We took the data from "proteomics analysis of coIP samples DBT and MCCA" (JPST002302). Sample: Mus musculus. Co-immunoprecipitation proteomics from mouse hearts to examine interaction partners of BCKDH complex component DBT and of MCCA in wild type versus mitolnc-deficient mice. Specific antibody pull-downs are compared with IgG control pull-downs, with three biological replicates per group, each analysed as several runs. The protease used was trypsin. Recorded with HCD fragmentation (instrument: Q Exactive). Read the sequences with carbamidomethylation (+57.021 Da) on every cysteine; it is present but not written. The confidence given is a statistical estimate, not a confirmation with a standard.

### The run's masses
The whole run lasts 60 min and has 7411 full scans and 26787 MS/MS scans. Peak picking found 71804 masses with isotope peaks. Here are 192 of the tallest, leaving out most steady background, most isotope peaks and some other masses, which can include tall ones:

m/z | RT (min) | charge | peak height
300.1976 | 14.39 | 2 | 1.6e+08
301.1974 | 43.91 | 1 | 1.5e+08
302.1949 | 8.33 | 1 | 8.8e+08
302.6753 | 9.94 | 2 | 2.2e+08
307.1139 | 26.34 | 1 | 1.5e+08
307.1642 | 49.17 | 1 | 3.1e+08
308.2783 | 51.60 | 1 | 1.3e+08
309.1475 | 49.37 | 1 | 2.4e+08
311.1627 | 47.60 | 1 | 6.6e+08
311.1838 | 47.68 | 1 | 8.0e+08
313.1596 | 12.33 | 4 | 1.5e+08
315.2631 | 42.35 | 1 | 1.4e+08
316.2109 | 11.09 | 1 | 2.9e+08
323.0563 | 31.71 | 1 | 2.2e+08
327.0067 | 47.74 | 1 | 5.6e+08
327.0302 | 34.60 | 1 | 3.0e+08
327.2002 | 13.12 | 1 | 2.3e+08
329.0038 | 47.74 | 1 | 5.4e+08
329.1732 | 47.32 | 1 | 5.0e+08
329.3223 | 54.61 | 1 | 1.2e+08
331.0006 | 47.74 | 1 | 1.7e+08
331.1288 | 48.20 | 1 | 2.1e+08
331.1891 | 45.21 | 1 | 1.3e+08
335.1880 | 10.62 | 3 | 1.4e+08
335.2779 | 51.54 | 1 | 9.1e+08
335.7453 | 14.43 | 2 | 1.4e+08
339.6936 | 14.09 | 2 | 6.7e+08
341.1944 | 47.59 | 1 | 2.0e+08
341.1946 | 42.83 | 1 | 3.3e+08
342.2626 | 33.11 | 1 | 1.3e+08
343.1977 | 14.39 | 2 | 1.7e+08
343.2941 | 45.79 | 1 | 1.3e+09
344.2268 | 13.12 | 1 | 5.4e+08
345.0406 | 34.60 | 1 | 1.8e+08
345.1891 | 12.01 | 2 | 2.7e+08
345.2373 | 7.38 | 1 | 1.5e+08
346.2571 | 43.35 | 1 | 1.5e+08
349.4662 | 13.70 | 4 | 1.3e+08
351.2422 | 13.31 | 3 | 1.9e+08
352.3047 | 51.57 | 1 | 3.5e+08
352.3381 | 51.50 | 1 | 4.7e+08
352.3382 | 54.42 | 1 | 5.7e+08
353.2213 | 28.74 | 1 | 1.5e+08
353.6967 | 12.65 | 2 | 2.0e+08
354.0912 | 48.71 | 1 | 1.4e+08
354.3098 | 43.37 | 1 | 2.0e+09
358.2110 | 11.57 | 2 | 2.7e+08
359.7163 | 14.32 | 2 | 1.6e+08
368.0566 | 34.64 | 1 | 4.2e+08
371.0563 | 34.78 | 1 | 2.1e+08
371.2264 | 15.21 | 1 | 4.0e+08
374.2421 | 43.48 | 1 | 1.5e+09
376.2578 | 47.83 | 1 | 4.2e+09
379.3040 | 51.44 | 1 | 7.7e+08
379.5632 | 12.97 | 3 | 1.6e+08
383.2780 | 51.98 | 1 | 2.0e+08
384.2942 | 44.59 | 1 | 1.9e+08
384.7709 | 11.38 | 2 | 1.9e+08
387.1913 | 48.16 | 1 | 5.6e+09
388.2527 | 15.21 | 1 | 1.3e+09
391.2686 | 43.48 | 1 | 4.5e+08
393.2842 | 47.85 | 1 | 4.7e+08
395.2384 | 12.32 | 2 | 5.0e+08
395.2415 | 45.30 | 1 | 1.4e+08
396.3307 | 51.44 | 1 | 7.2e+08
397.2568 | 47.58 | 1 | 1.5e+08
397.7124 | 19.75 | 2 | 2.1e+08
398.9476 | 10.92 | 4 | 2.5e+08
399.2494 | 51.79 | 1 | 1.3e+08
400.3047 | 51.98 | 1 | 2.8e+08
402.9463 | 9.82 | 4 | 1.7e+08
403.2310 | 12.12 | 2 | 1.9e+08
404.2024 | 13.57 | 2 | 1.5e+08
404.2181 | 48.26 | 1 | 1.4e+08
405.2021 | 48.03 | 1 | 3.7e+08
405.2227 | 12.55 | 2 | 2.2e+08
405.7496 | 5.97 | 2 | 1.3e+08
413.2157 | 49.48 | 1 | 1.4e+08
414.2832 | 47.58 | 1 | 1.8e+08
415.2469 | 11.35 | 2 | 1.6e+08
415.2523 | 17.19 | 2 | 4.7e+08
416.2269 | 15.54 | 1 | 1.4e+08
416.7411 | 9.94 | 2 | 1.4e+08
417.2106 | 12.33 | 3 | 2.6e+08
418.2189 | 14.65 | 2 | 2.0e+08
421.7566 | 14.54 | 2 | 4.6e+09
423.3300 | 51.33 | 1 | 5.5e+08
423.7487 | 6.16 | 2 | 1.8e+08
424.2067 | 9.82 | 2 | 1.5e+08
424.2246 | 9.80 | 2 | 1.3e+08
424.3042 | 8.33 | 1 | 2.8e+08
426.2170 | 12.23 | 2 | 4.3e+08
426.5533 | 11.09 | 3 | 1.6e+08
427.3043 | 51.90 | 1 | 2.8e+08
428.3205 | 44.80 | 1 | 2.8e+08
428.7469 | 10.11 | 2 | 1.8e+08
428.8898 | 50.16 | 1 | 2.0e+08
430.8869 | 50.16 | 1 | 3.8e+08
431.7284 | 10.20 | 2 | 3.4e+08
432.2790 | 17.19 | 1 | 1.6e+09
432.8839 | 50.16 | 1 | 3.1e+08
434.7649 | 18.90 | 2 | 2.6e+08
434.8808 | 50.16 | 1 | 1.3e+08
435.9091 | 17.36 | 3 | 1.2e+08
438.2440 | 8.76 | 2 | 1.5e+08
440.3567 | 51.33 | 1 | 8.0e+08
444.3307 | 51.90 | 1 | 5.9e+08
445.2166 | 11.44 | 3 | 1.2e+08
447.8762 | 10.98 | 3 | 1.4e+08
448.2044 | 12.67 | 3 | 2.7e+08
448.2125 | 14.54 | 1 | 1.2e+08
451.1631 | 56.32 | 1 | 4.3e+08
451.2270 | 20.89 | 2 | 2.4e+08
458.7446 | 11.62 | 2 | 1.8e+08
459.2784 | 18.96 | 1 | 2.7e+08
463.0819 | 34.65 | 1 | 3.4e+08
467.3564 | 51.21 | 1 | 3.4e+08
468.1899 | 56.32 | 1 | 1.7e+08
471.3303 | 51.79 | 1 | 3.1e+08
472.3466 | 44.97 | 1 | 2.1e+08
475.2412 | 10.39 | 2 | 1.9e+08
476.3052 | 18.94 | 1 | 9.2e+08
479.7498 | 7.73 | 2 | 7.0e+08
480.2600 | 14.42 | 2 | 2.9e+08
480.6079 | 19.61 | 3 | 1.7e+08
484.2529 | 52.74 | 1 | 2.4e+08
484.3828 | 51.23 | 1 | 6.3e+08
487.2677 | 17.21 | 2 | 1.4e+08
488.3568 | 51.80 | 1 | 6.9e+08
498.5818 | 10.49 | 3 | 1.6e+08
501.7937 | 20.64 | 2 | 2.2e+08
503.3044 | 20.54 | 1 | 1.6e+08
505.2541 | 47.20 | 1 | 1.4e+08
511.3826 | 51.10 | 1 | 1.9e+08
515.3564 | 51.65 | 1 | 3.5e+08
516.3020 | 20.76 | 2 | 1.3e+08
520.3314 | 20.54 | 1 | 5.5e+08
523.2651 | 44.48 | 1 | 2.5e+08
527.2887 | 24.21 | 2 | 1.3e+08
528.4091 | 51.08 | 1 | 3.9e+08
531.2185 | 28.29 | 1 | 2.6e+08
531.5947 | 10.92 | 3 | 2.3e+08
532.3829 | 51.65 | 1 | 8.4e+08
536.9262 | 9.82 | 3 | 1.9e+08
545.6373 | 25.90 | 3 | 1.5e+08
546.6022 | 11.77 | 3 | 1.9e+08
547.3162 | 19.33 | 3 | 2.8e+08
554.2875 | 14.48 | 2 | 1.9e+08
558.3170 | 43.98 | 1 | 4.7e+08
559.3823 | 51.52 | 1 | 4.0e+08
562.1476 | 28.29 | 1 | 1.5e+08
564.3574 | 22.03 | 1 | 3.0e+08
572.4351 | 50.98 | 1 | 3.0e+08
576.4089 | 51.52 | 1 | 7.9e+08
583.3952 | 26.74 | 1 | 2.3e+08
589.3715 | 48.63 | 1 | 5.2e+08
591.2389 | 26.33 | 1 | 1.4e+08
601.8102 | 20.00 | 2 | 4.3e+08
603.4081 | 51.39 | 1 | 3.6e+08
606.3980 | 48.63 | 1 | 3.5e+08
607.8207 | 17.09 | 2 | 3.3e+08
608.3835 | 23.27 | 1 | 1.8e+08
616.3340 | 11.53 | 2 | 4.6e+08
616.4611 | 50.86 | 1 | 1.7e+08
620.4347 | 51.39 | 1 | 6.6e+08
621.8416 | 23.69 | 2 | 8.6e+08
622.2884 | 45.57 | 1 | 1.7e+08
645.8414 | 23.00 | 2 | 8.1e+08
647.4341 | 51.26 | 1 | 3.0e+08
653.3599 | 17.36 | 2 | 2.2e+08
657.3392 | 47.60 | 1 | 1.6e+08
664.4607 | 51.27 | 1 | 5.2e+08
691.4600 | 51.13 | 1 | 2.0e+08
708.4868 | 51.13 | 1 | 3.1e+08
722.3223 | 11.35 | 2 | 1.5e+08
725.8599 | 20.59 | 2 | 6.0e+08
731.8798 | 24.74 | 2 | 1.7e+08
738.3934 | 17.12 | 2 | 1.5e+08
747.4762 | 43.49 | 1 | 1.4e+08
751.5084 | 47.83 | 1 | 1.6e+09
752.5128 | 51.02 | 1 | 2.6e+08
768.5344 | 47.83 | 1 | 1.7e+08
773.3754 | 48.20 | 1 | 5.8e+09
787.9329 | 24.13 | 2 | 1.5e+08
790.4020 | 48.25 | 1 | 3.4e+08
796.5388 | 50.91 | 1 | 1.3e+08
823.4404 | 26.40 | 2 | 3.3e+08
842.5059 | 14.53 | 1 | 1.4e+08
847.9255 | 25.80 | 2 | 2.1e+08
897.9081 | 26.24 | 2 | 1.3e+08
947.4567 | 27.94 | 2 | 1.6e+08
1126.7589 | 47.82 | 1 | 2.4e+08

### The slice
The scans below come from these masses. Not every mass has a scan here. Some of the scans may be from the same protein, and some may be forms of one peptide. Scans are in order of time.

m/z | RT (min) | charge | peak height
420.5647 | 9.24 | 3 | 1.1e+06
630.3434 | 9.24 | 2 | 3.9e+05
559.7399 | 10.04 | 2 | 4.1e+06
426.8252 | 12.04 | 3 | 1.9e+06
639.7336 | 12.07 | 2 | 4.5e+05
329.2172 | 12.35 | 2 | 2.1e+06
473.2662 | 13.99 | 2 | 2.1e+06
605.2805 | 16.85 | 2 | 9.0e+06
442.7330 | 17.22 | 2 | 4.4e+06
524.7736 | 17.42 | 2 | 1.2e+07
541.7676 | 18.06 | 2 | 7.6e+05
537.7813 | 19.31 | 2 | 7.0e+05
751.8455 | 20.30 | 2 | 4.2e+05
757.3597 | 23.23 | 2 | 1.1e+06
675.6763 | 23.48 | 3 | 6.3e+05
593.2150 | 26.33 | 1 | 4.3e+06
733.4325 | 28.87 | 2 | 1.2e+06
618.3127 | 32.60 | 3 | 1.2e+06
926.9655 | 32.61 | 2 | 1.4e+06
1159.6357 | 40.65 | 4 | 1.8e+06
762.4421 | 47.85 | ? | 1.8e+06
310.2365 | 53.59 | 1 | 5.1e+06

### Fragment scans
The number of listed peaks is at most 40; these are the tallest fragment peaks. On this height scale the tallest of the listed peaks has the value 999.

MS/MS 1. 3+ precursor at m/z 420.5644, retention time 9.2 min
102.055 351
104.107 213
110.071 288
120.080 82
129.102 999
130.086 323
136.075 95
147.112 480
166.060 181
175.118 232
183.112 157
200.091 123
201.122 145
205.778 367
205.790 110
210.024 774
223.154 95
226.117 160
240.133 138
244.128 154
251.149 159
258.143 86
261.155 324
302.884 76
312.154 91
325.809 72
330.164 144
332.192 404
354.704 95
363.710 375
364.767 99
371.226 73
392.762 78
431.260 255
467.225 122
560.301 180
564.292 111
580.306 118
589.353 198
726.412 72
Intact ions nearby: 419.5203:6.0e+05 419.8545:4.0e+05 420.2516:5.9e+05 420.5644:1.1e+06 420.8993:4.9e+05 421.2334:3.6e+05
Explained peaks: {"147.112": "y1 +K", "261.155": "y2 +N", "332.192": "y3 +A", "431.260": "y4 +V", "560.301": "y5 +E", "371.226": "b3 +IKE", "129.102": "y1-H2O", "130.086": "y1-NH3", "244.128": "y2-NH3", "312.154": "int EVT-H2O", "330.164": "int EVT", "102.055": "imm(E)"}
Peptide: IKEVTEEVANK
Confidence in the match: 0.99
From: Mitofusin-1 (Mfn1, Q811U4)

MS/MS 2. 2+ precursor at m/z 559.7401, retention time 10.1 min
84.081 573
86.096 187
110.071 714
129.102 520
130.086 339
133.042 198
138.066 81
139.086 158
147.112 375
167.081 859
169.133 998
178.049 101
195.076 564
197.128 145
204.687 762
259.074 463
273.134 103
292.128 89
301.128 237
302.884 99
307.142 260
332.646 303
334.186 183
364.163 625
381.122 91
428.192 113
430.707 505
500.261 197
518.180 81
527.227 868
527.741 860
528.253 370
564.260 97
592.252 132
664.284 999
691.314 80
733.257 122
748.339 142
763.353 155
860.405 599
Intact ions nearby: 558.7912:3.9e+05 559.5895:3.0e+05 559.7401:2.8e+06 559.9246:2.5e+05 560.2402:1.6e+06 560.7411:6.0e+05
Explained peaks: {"147.112": "y1 +K", "307.142": "y2 +C", "364.163": "y3 +G", "527.227": "y4 +Y", "664.284": "y5 +H", "332.646": "y5 2+", "763.353": "y6 +V", "860.405": "y7 +P", "430.707": "y7 2+", "259.074": "b2 +(pyro)-QM(ox)", "592.252": "b5 +PVH", "129.102": "y1-H2O", "130.086": "y1-NH3", "195.076": "b2-CH4SO", "292.128": "b3-CH4SO", "528.253": "b5-CH4SO", "691.314": "b6-CH4SO", "748.339": "b7-CH4SO", "564.260": "a5", "527.741": "p-CH4SO 2+", "169.133": "int PV-CO", "197.128": "int PV", "273.134": "int HY-CO", "301.128": "int HY", "334.186": "int PVH", "381.122": "int YGC", "518.180": "int HYGC", "84.081": "imm(K-NH3)", "110.071": "imm(H)", "133.042": "imm(C(cam))"}
Peptide: (pyro)-QM(ox)PVHYGCK
Confidence in the match: 0.99
From: 2-oxoisovalerate dehydrogenase subunit alpha, mitochondrial (Bckdha, P50136)

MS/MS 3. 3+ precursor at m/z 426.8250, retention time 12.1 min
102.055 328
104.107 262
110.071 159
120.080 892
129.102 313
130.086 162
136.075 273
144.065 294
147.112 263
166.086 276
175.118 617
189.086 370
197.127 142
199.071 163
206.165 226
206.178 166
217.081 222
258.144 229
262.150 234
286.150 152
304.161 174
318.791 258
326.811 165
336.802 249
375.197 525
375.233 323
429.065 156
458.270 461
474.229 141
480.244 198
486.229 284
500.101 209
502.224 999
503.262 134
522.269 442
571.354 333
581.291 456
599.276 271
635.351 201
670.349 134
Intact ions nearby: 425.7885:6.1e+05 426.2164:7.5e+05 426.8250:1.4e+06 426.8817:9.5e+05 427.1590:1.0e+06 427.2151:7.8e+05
Explained peaks: {"175.118": "y1 +R", "304.161": "y2 +E", "375.197": "y3 +A", "503.262": "y4 +Q", "429.065": "b3 +VM(ox)E(fe)", "500.101": "b4 +A", "286.150": "y2-H2O", "486.229": "y4-NH3", "102.055": "imm(E)", "120.080": "imm(F)"}
Peptide: VM(ox)EAFEQAER and an iron(III) ion in place of three protons (+52.911 Da), position not fixed by the fragments
Confidence in the match: 0.90
From: 2-oxoisovalerate dehydrogenase subunit alpha, mitochondrial (Bckdha, P50136)

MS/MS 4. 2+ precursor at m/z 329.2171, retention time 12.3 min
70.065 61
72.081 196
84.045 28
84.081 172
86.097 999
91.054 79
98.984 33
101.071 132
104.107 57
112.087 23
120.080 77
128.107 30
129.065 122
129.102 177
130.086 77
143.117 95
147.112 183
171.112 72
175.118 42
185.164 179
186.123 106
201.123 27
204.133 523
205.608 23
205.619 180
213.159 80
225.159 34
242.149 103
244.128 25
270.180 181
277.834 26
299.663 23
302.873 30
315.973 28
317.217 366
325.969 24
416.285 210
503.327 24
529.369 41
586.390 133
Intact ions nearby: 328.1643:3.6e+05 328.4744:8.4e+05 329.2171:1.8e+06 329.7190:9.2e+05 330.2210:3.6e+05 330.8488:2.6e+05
Explained peaks: {"147.112": "y1 +K", "204.133": "y2 +G", "317.217": "y3 +I", "416.285": "y4 +V", "529.369": "y5 +L", "586.390": "y6 +G", "129.065": "b2 +AG", "242.149": "b3 +L", "129.102": "y1-H2O", "130.086": "y1-NH3", "186.123": "y2-H2O", "101.071": "a2", "143.117": "int GL-CO", "171.112": "int GL", "185.164": "int LV-CO", "213.159": "int LV", "270.180": "int GLV", "72.081": "imm(V)", "84.081": "imm(K-NH3)", "86.097": "imm(L/I)"}
Peptide: AGLVIGK
Confidence in the match: 0.99
From: Far upstream element-binding protein 2 (Khsrp, Q3U0V1) (or a close relative)

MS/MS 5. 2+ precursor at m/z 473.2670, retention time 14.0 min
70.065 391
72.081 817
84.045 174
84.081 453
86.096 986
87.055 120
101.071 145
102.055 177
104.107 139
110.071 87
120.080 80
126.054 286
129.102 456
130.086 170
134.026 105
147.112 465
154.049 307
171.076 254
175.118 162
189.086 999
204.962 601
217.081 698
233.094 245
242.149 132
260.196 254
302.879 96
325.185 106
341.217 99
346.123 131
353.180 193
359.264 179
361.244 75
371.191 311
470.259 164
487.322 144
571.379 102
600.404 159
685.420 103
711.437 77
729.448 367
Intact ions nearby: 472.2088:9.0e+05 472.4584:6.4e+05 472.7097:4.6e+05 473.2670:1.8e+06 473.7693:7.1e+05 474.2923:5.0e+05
Explained peaks: {"147.112": "y1 +K", "260.196": "y2 +I", "359.264": "y3 +V", "487.322": "y4 +Q", "600.404": "y5 +I", "729.448": "y6 +E", "217.081": "b2 +SE", "346.123": "b3 +E", "129.102": "y1-H2O", "130.086": "y1-NH3", "711.437": "y6-H2O", "189.086": "a2", "242.149": "int IQ", "341.217": "int IQV", "353.180": "int EIQ-H2O", "371.191": "int EIQ", "470.259": "int EIQV", "72.081": "imm(V)", "84.045": "imm(E-H2O)", "84.081": "imm(K-NH3)", "86.096": "imm(L/I)", "101.071": "imm(Q)", "102.055": "imm(E)"}
Peptide: SEEIQVIK
Confidence in the match: 0.99
From: von Willebrand factor A domain-containing protein 8 (Vwa8, Q8CC88)

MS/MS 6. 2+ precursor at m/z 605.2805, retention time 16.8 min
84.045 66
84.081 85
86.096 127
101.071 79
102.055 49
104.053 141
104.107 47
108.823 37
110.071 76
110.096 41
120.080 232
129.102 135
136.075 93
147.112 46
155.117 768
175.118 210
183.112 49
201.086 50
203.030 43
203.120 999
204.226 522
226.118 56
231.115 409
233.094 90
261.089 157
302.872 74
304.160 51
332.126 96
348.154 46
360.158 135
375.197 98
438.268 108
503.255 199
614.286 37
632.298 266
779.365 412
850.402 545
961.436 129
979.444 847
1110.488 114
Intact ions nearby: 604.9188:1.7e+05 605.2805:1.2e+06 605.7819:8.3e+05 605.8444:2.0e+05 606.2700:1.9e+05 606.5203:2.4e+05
Relative to scan 3, this peptide measures about 68.91 Da lighter. The peaks in common include that scan's y1, y2, y3 and y4. Shifted by that mass: scan 3's b3 to 360.158.
Explained peaks: {"175.118": "y1 +R", "304.160": "y2 +E", "375.197": "y3 +A", "503.255": "y4 +Q", "632.298": "y5 +E", "779.365": "y6 +F", "850.402": "y7 +A", "979.444": "y8 +E", "1110.488": "y9 +M", "231.115": "b2 +VM", "360.158": "b3 +E", "614.286": "y5-H2O", "961.436": "y8-H2O", "203.120": "a2", "201.086": "int EA", "233.094": "int ME-CO", "261.089": "int ME", "332.126": "int MEA", "348.154": "int EAF", "84.045": "imm(E-H2O)", "101.071": "imm(Q)", "102.055": "imm(E)", "104.053": "imm(M)", "120.080": "imm(F)"}
Peptide: VMEAFEQAER
Confidence in the match: 0.99
From: 2-oxoisovalerate dehydrogenase subunit alpha, mitochondrial (Bckdha, P50136)

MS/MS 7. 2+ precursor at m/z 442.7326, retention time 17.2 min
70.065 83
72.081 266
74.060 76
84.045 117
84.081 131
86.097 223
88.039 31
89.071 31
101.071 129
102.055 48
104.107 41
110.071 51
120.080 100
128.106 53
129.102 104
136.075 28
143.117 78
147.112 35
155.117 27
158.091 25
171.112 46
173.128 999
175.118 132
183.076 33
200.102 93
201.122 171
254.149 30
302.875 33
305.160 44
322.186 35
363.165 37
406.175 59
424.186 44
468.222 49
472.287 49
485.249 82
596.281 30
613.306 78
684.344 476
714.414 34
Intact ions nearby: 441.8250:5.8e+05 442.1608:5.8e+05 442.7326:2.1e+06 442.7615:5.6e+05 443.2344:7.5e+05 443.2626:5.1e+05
Explained peaks: {"175.118": "y1 +R", "322.186": "y2 +F", "485.249": "y3 +Y", "613.306": "y4 +Q", "684.344": "y5 +A", "201.122": "b2 +TV", "158.091": "y1-NH3", "305.160": "y2-NH3", "468.222": "y3-NH3", "596.281": "y4-NH3", "254.149": "b3-H2O", "74.060": "a1", "173.128": "a2", "143.117": "int VA-CO", "171.112": "int VA", "200.102": "int AQ", "363.165": "int AQY", "72.081": "imm(V)", "84.045": "imm(Q-NH3)", "101.071": "imm(Q)", "120.080": "imm(F)", "136.075": "imm(Y)"}
Peptide: TVAQYFR
Confidence in the match: 0.99
From: Protein argonaute-3 (Ago3, Q8CJF9)

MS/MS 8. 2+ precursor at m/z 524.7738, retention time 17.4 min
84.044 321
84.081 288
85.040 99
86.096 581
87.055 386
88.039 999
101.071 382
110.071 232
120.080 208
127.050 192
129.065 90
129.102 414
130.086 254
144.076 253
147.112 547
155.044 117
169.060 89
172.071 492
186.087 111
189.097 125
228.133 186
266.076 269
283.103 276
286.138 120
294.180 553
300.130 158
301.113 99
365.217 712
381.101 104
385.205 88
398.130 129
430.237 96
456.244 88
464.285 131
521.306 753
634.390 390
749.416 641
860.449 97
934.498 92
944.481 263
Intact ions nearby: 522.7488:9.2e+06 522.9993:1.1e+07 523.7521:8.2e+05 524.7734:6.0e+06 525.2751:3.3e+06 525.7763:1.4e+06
Explained peaks: {"147.112": "y1 +K", "294.180": "y2 +F", "365.217": "y3 +A", "464.285": "y4 +V", "521.306": "y5 +G", "634.390": "y6 +L", "749.416": "y7 +D", "934.498": "y9 +GQ", "172.071": "b2 +NG", "300.130": "b3 +Q", "129.102": "y1-H2O", "130.086": "y1-NH3", "860.449": "y8-NH3", "430.237": "y8-H2O 2+", "155.044": "b2-NH3", "283.103": "b3-NH3", "398.130": "b4-NH3", "87.055": "a1", "144.076": "a2", "186.087": "int GQ", "228.133": "int GVA", "286.138": "int DLG", "301.113": "int GQD", "385.205": "int DLGV", "84.044": "imm(Q-NH3)", "84.081": "imm(K-NH3)", "86.096": "imm(L/I)", "88.039": "imm(D)", "101.071": "imm(Q)", "120.080": "imm(F)"}
Peptide: NGQDLGVAFK
Confidence in the match: 0.99
From: Heterogeneous nuclear ribonucleoprotein U (Hnrnpu, Q8VEK3)

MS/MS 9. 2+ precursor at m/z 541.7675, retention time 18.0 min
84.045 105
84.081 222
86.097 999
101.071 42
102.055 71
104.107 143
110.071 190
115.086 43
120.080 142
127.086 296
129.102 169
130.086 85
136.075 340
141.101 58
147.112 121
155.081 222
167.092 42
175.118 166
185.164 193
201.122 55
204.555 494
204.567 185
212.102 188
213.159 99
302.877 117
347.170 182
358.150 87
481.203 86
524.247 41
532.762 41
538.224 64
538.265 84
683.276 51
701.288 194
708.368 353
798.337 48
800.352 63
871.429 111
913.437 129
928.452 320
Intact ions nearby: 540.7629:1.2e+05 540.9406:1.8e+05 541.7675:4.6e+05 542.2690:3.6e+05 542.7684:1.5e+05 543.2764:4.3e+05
Explained peaks: {"175.118": "y1 +R", "538.265": "y4 +M(diox)SI", "708.368": "y6 +GI", "871.429": "y7 +Y", "928.452": "y8 +G", "155.081": "b2 +GP", "212.102": "b3 +G", "127.086": "a2", "532.762": "p-H2O 2+", "201.122": "int SI", "86.097": "imm(L/I)", "136.075": "imm(Y)"}
Peptide: GPGYGIM(diox)SIR
Confidence in the match: 0.85
From: a variant or close relative of 2-oxoisovalerate dehydrogenase subunit alpha, mitochondrial (Bckdha, P50136)

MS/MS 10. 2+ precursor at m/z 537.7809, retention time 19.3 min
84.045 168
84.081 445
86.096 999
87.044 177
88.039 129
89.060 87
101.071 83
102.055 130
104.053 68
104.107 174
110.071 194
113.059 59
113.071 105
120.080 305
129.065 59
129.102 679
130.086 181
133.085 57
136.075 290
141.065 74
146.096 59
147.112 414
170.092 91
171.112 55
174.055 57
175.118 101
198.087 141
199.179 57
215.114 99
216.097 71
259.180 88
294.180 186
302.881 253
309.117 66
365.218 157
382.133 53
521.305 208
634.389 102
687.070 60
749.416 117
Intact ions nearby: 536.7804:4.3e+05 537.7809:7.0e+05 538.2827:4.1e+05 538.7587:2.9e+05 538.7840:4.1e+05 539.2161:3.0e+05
Against scan 8, the neutral mass is about 26.01 Da heavier. The peaks in common include that scan's y1, y2, y3, y5, y6 and y7. Shifted by that mass: scan 8's b2 to 198.087.
Explained peaks: {"147.112": "y1 +K", "294.180": "y2 +F", "365.218": "y3 +A", "521.305": "y5 +GV", "634.389": "y6 +L", "749.416": "y7 +D", "141.065": "b1 +(+26)-N", "198.087": "b2 +G", "129.102": "y1-H2O", "130.086": "y1-NH3", "309.117": "b3-NH3", "113.071": "a1", "170.092": "a2", "171.112": "int LG", "84.045": "imm(Q-NH3)", "84.081": "imm(K-NH3)", "86.096": "imm(L/I)", "88.039": "imm(D)", "101.071": "imm(Q)", "120.080": "imm(F)"}
Peptide: (+26)-NGQDLGVAFK
Confidence in the match: 0.85
From: Heterogeneous nuclear ribonucleoprotein U (Hnrnpu, Q8VEK3)

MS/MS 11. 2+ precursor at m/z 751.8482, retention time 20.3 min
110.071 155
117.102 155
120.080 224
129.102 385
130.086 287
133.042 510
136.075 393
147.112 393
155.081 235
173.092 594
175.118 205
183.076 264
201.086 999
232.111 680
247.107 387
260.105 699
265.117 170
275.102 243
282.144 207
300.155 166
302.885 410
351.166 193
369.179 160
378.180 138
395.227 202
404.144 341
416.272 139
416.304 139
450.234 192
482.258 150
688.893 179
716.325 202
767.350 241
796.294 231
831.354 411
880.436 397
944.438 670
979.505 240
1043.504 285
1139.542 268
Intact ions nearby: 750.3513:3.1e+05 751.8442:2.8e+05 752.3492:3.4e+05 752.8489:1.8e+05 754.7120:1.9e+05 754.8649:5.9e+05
Explained peaks: {"147.112": "y1 +K", "395.227": "y3 +FT", "482.258": "y4 +S", "716.325": "y6 +M(ox)S", "831.354": "y7 +D", "944.438": "y8 +I", "1043.504": "y9 +V", "201.086": "b2 +EA", "300.155": "b3 +V", "129.102": "y1-H2O", "130.086": "y1-NH3", "767.350": "y7-CH4SO", "880.436": "y8-CH4SO", "979.505": "y9-CH4SO", "1139.542": "y10-CH4SO", "183.076": "b2-H2O", "282.144": "b3-H2O", "173.092": "a2", "232.111": "int VC-CO", "260.105": "int VC", "120.080": "imm(F)", "133.042": "imm(C(cam))"}
Peptide: EAVCVIDM(ox)SSFTK
Confidence in the match: 0.99
From: Pyruvate dehydrogenase phosphatase regulatory subunit, mitochondrial (Pdpr, Q7TSQ8)

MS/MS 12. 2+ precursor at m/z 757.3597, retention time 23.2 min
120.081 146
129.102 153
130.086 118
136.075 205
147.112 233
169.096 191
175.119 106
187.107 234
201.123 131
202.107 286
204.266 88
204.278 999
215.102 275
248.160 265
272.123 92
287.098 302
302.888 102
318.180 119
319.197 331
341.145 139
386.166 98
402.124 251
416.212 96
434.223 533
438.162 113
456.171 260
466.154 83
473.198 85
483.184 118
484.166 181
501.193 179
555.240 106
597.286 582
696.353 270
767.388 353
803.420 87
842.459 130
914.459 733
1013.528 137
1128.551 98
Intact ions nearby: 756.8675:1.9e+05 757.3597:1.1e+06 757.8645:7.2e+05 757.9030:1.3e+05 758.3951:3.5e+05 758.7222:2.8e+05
Explained peaks: {"147.112": "y1 +K", "248.160": "y2 +T", "319.197": "y3 +A", "434.223": "y4 +N(deam)", "597.286": "y5 +Y", "696.353": "y6 +V", "767.388": "y7 +A", "914.459": "y8 +F", "1013.528": "y9 +V", "1128.551": "y10 +D", "215.102": "b2 +VD", "272.123": "b3 +G", "386.166": "b4 +N", "501.193": "b5 +D", "129.102": "y1-H2O", "130.086": "y1-NH3", "416.212": "y4-H2O", "483.184": "b5-H2O", "484.166": "b5-NH3", "187.107": "a2", "473.198": "a5", "287.098": "int DGN", "318.180": "int VFA", "402.124": "int DGND", "120.081": "imm(F)", "136.075": "imm(Y)"}
Peptide: VDGNDVFAVYN(deam)ATK
Confidence in the match: 0.99
From: 2-oxoisovalerate dehydrogenase subunit alpha, mitochondrial (Bckdha, P50136)

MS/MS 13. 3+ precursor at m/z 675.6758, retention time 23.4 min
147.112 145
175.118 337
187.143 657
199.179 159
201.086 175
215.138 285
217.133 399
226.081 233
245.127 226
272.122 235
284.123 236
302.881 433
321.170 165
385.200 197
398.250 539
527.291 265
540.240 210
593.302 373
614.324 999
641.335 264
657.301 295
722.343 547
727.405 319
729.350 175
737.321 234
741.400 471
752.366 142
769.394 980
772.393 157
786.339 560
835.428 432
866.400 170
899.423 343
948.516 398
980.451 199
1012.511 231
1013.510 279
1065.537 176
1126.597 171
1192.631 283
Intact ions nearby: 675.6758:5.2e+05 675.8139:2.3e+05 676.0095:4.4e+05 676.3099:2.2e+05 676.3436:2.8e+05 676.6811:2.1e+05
Explained peaks: {"175.118": "y1 +R", "657.301": "y5", "786.339": "y6 +E", "899.423": "y7 +I", "1012.511": "y8 +L", "398.250": "b4", "527.291": "b5 +E", "641.335": "b6 +N", "321.170": "b6 2+", "769.394": "b7 +Q", "385.200": "b7 2+", "1013.510": "b9 +PF", "1126.597": "b10 +L", "593.302": "y5-CH4SO", "722.343": "y6-CH4SO", "835.428": "y7-CH4SO", "948.516": "y8-CH4SO", "1192.631": "y10-CH4SO", "752.366": "b7-NH3", "741.400": "a7"}
Peptide: RAVAENQPFLIEAM(ox)TYR
Confidence in the match: 0.99
From: 2-oxoisovalerate dehydrogenase subunit alpha, mitochondrial (Bckdha, P50136)

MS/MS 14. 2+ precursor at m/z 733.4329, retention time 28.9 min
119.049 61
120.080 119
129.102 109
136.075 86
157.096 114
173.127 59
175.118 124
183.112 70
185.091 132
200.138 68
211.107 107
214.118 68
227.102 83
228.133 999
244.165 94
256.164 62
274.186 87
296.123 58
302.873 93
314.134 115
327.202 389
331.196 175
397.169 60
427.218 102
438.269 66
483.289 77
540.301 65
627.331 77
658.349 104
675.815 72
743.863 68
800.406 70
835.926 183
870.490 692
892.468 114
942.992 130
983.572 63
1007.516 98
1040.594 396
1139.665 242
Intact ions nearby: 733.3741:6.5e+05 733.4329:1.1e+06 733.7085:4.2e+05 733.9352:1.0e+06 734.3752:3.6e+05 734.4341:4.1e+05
Explained peaks: {"244.165": "y2 +PK", "331.196": "y3 +S", "870.490": "y8", "983.572": "y9 +I", "1040.594": "y10 +G", "1139.665": "y11 +V", "228.133": "b2 +LN", "327.202": "b3 +V", "483.289": "b5 +VG", "129.102": "y1-H2O", "211.107": "b2-NH3", "892.468": "b9-NH3", "200.138": "a2", "157.096": "int VG", "185.091": "int PS", "214.118": "int NV", "256.164": "int VVG", "296.123": "int PSE-H2O", "314.134": "int PSE", "427.218": "int IPSE", "540.301": "int PSEII", "627.331": "int PSEIIS"}
Peptide: LNVVGIPSEIISPK
Confidence in the match: 0.99
From: Pyruvate dehydrogenase phosphatase regulatory subunit, mitochondrial (Pdpr, Q7TSQ8)

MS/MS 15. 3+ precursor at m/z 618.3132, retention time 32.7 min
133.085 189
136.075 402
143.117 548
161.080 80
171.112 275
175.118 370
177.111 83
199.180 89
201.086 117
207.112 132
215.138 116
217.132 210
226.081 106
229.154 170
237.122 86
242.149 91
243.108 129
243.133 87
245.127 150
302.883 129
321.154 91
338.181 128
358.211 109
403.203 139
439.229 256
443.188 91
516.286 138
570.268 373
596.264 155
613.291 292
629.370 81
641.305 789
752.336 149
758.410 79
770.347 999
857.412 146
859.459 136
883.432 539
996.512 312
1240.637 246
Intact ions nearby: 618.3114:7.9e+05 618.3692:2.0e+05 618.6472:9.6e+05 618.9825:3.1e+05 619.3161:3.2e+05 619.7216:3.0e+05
Explained peaks: {"175.118": "y1 +R", "338.181": "y2 +Y", "439.229": "y3 +T", "570.268": "y4 +M", "641.305": "y5 +A", "321.154": "y5 2+", "770.347": "y6 +E", "883.432": "y7 +I", "996.512": "y8 +L", "1240.637": "y10 +PF", "171.112": "b2 +AV", "242.149": "b3 +A", "613.291": "b6 +ENQ", "857.412": "b8 +PF", "161.080": "y2-NH3 2+", "752.336": "y6-H2O", "596.264": "b6-NH3", "143.117": "a2", "201.086": "int AE", "215.138": "int IE-CO", "217.132": "int PF-CO", "243.108": "int NQ", "243.133": "int IE", "245.127": "int PF", "358.211": "int PFL", "443.188": "int AENQ", "136.075": "imm(Y)"}
Peptide: AVAENQPFLIEAMTYR
Confidence in the match: 0.99
From: 2-oxoisovalerate dehydrogenase subunit alpha, mitochondrial (Bckdha, P50136)

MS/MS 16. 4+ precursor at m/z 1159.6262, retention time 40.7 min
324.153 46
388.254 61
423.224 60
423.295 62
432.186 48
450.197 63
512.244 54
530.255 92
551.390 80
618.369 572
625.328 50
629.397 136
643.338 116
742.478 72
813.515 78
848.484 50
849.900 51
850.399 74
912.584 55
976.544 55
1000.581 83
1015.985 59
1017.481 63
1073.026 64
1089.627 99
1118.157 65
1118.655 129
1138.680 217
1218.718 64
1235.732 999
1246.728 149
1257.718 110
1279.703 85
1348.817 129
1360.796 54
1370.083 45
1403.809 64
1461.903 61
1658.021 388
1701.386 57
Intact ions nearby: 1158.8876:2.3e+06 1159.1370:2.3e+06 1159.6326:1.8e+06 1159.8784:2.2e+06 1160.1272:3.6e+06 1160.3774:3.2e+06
Explained peaks: no ion series assigned
Peptide: unassigned

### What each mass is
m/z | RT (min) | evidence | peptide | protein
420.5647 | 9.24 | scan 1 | IKEVTEEVANK | Mfn1
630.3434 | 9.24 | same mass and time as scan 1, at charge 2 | IKEVTEEVANK | Mfn1
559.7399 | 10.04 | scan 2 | (pyro)-QM(ox)PVHYGCK | Bckdha
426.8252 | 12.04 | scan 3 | VM(ox)EAFEQAER plus an iron(III) ion in place of three protons (+52.911 Da), site not determined | Bckdha
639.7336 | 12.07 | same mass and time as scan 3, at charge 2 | VM(ox)EAFEQAER with an iron(III) ion in place of three protons (+52.911 Da); the site is not settled | Bckdha
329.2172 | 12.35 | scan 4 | AGLVIGK | Khsrp (or a close relative)
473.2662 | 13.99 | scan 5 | SEEIQVIK | Vwa8
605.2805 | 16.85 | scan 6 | VMEAFEQAER | Bckdha
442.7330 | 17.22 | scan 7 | TVAQYFR | Ago3
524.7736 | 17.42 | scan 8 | NGQDLGVAFK | Hnrnpu
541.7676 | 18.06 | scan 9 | GPGYGIM(diox)SIR | a variant or close relative of Bckdha
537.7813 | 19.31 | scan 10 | (+26)-NGQDLGVAFK | Hnrnpu
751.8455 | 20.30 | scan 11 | EAVCVIDM(ox)SSFTK | Pdpr
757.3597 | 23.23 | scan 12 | VDGNDVFAVYN(deam)ATK | Bckdha
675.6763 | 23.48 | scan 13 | RAVAENQPFLIEAM(ox)TYR | Bckdha
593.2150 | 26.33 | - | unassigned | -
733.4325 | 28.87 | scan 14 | LNVVGIPSEIISPK | Pdpr
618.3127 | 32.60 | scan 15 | AVAENQPFLIEAMTYR | Bckdha
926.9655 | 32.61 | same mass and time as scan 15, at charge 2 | AVAENQPFLIEAMTYR | Bckdha
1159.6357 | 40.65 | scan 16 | unassigned | -
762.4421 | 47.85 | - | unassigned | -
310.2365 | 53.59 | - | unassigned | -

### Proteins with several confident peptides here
- Scans 2, 3, 6, 9, 12, 13 and 15: 6 peptides of 2-oxoisovalerate dehydrogenase subunit alpha, mitochondrial (Bckdha, P50136) or of its close relatives.
- Scans 11 and 14: 2 peptides of Pyruvate dehydrogenase phosphatase regulatory subunit, mitochondrial (Pdpr, Q7TSQ8). These scans cover residues 146-159 and 518-530 of its 878 residues.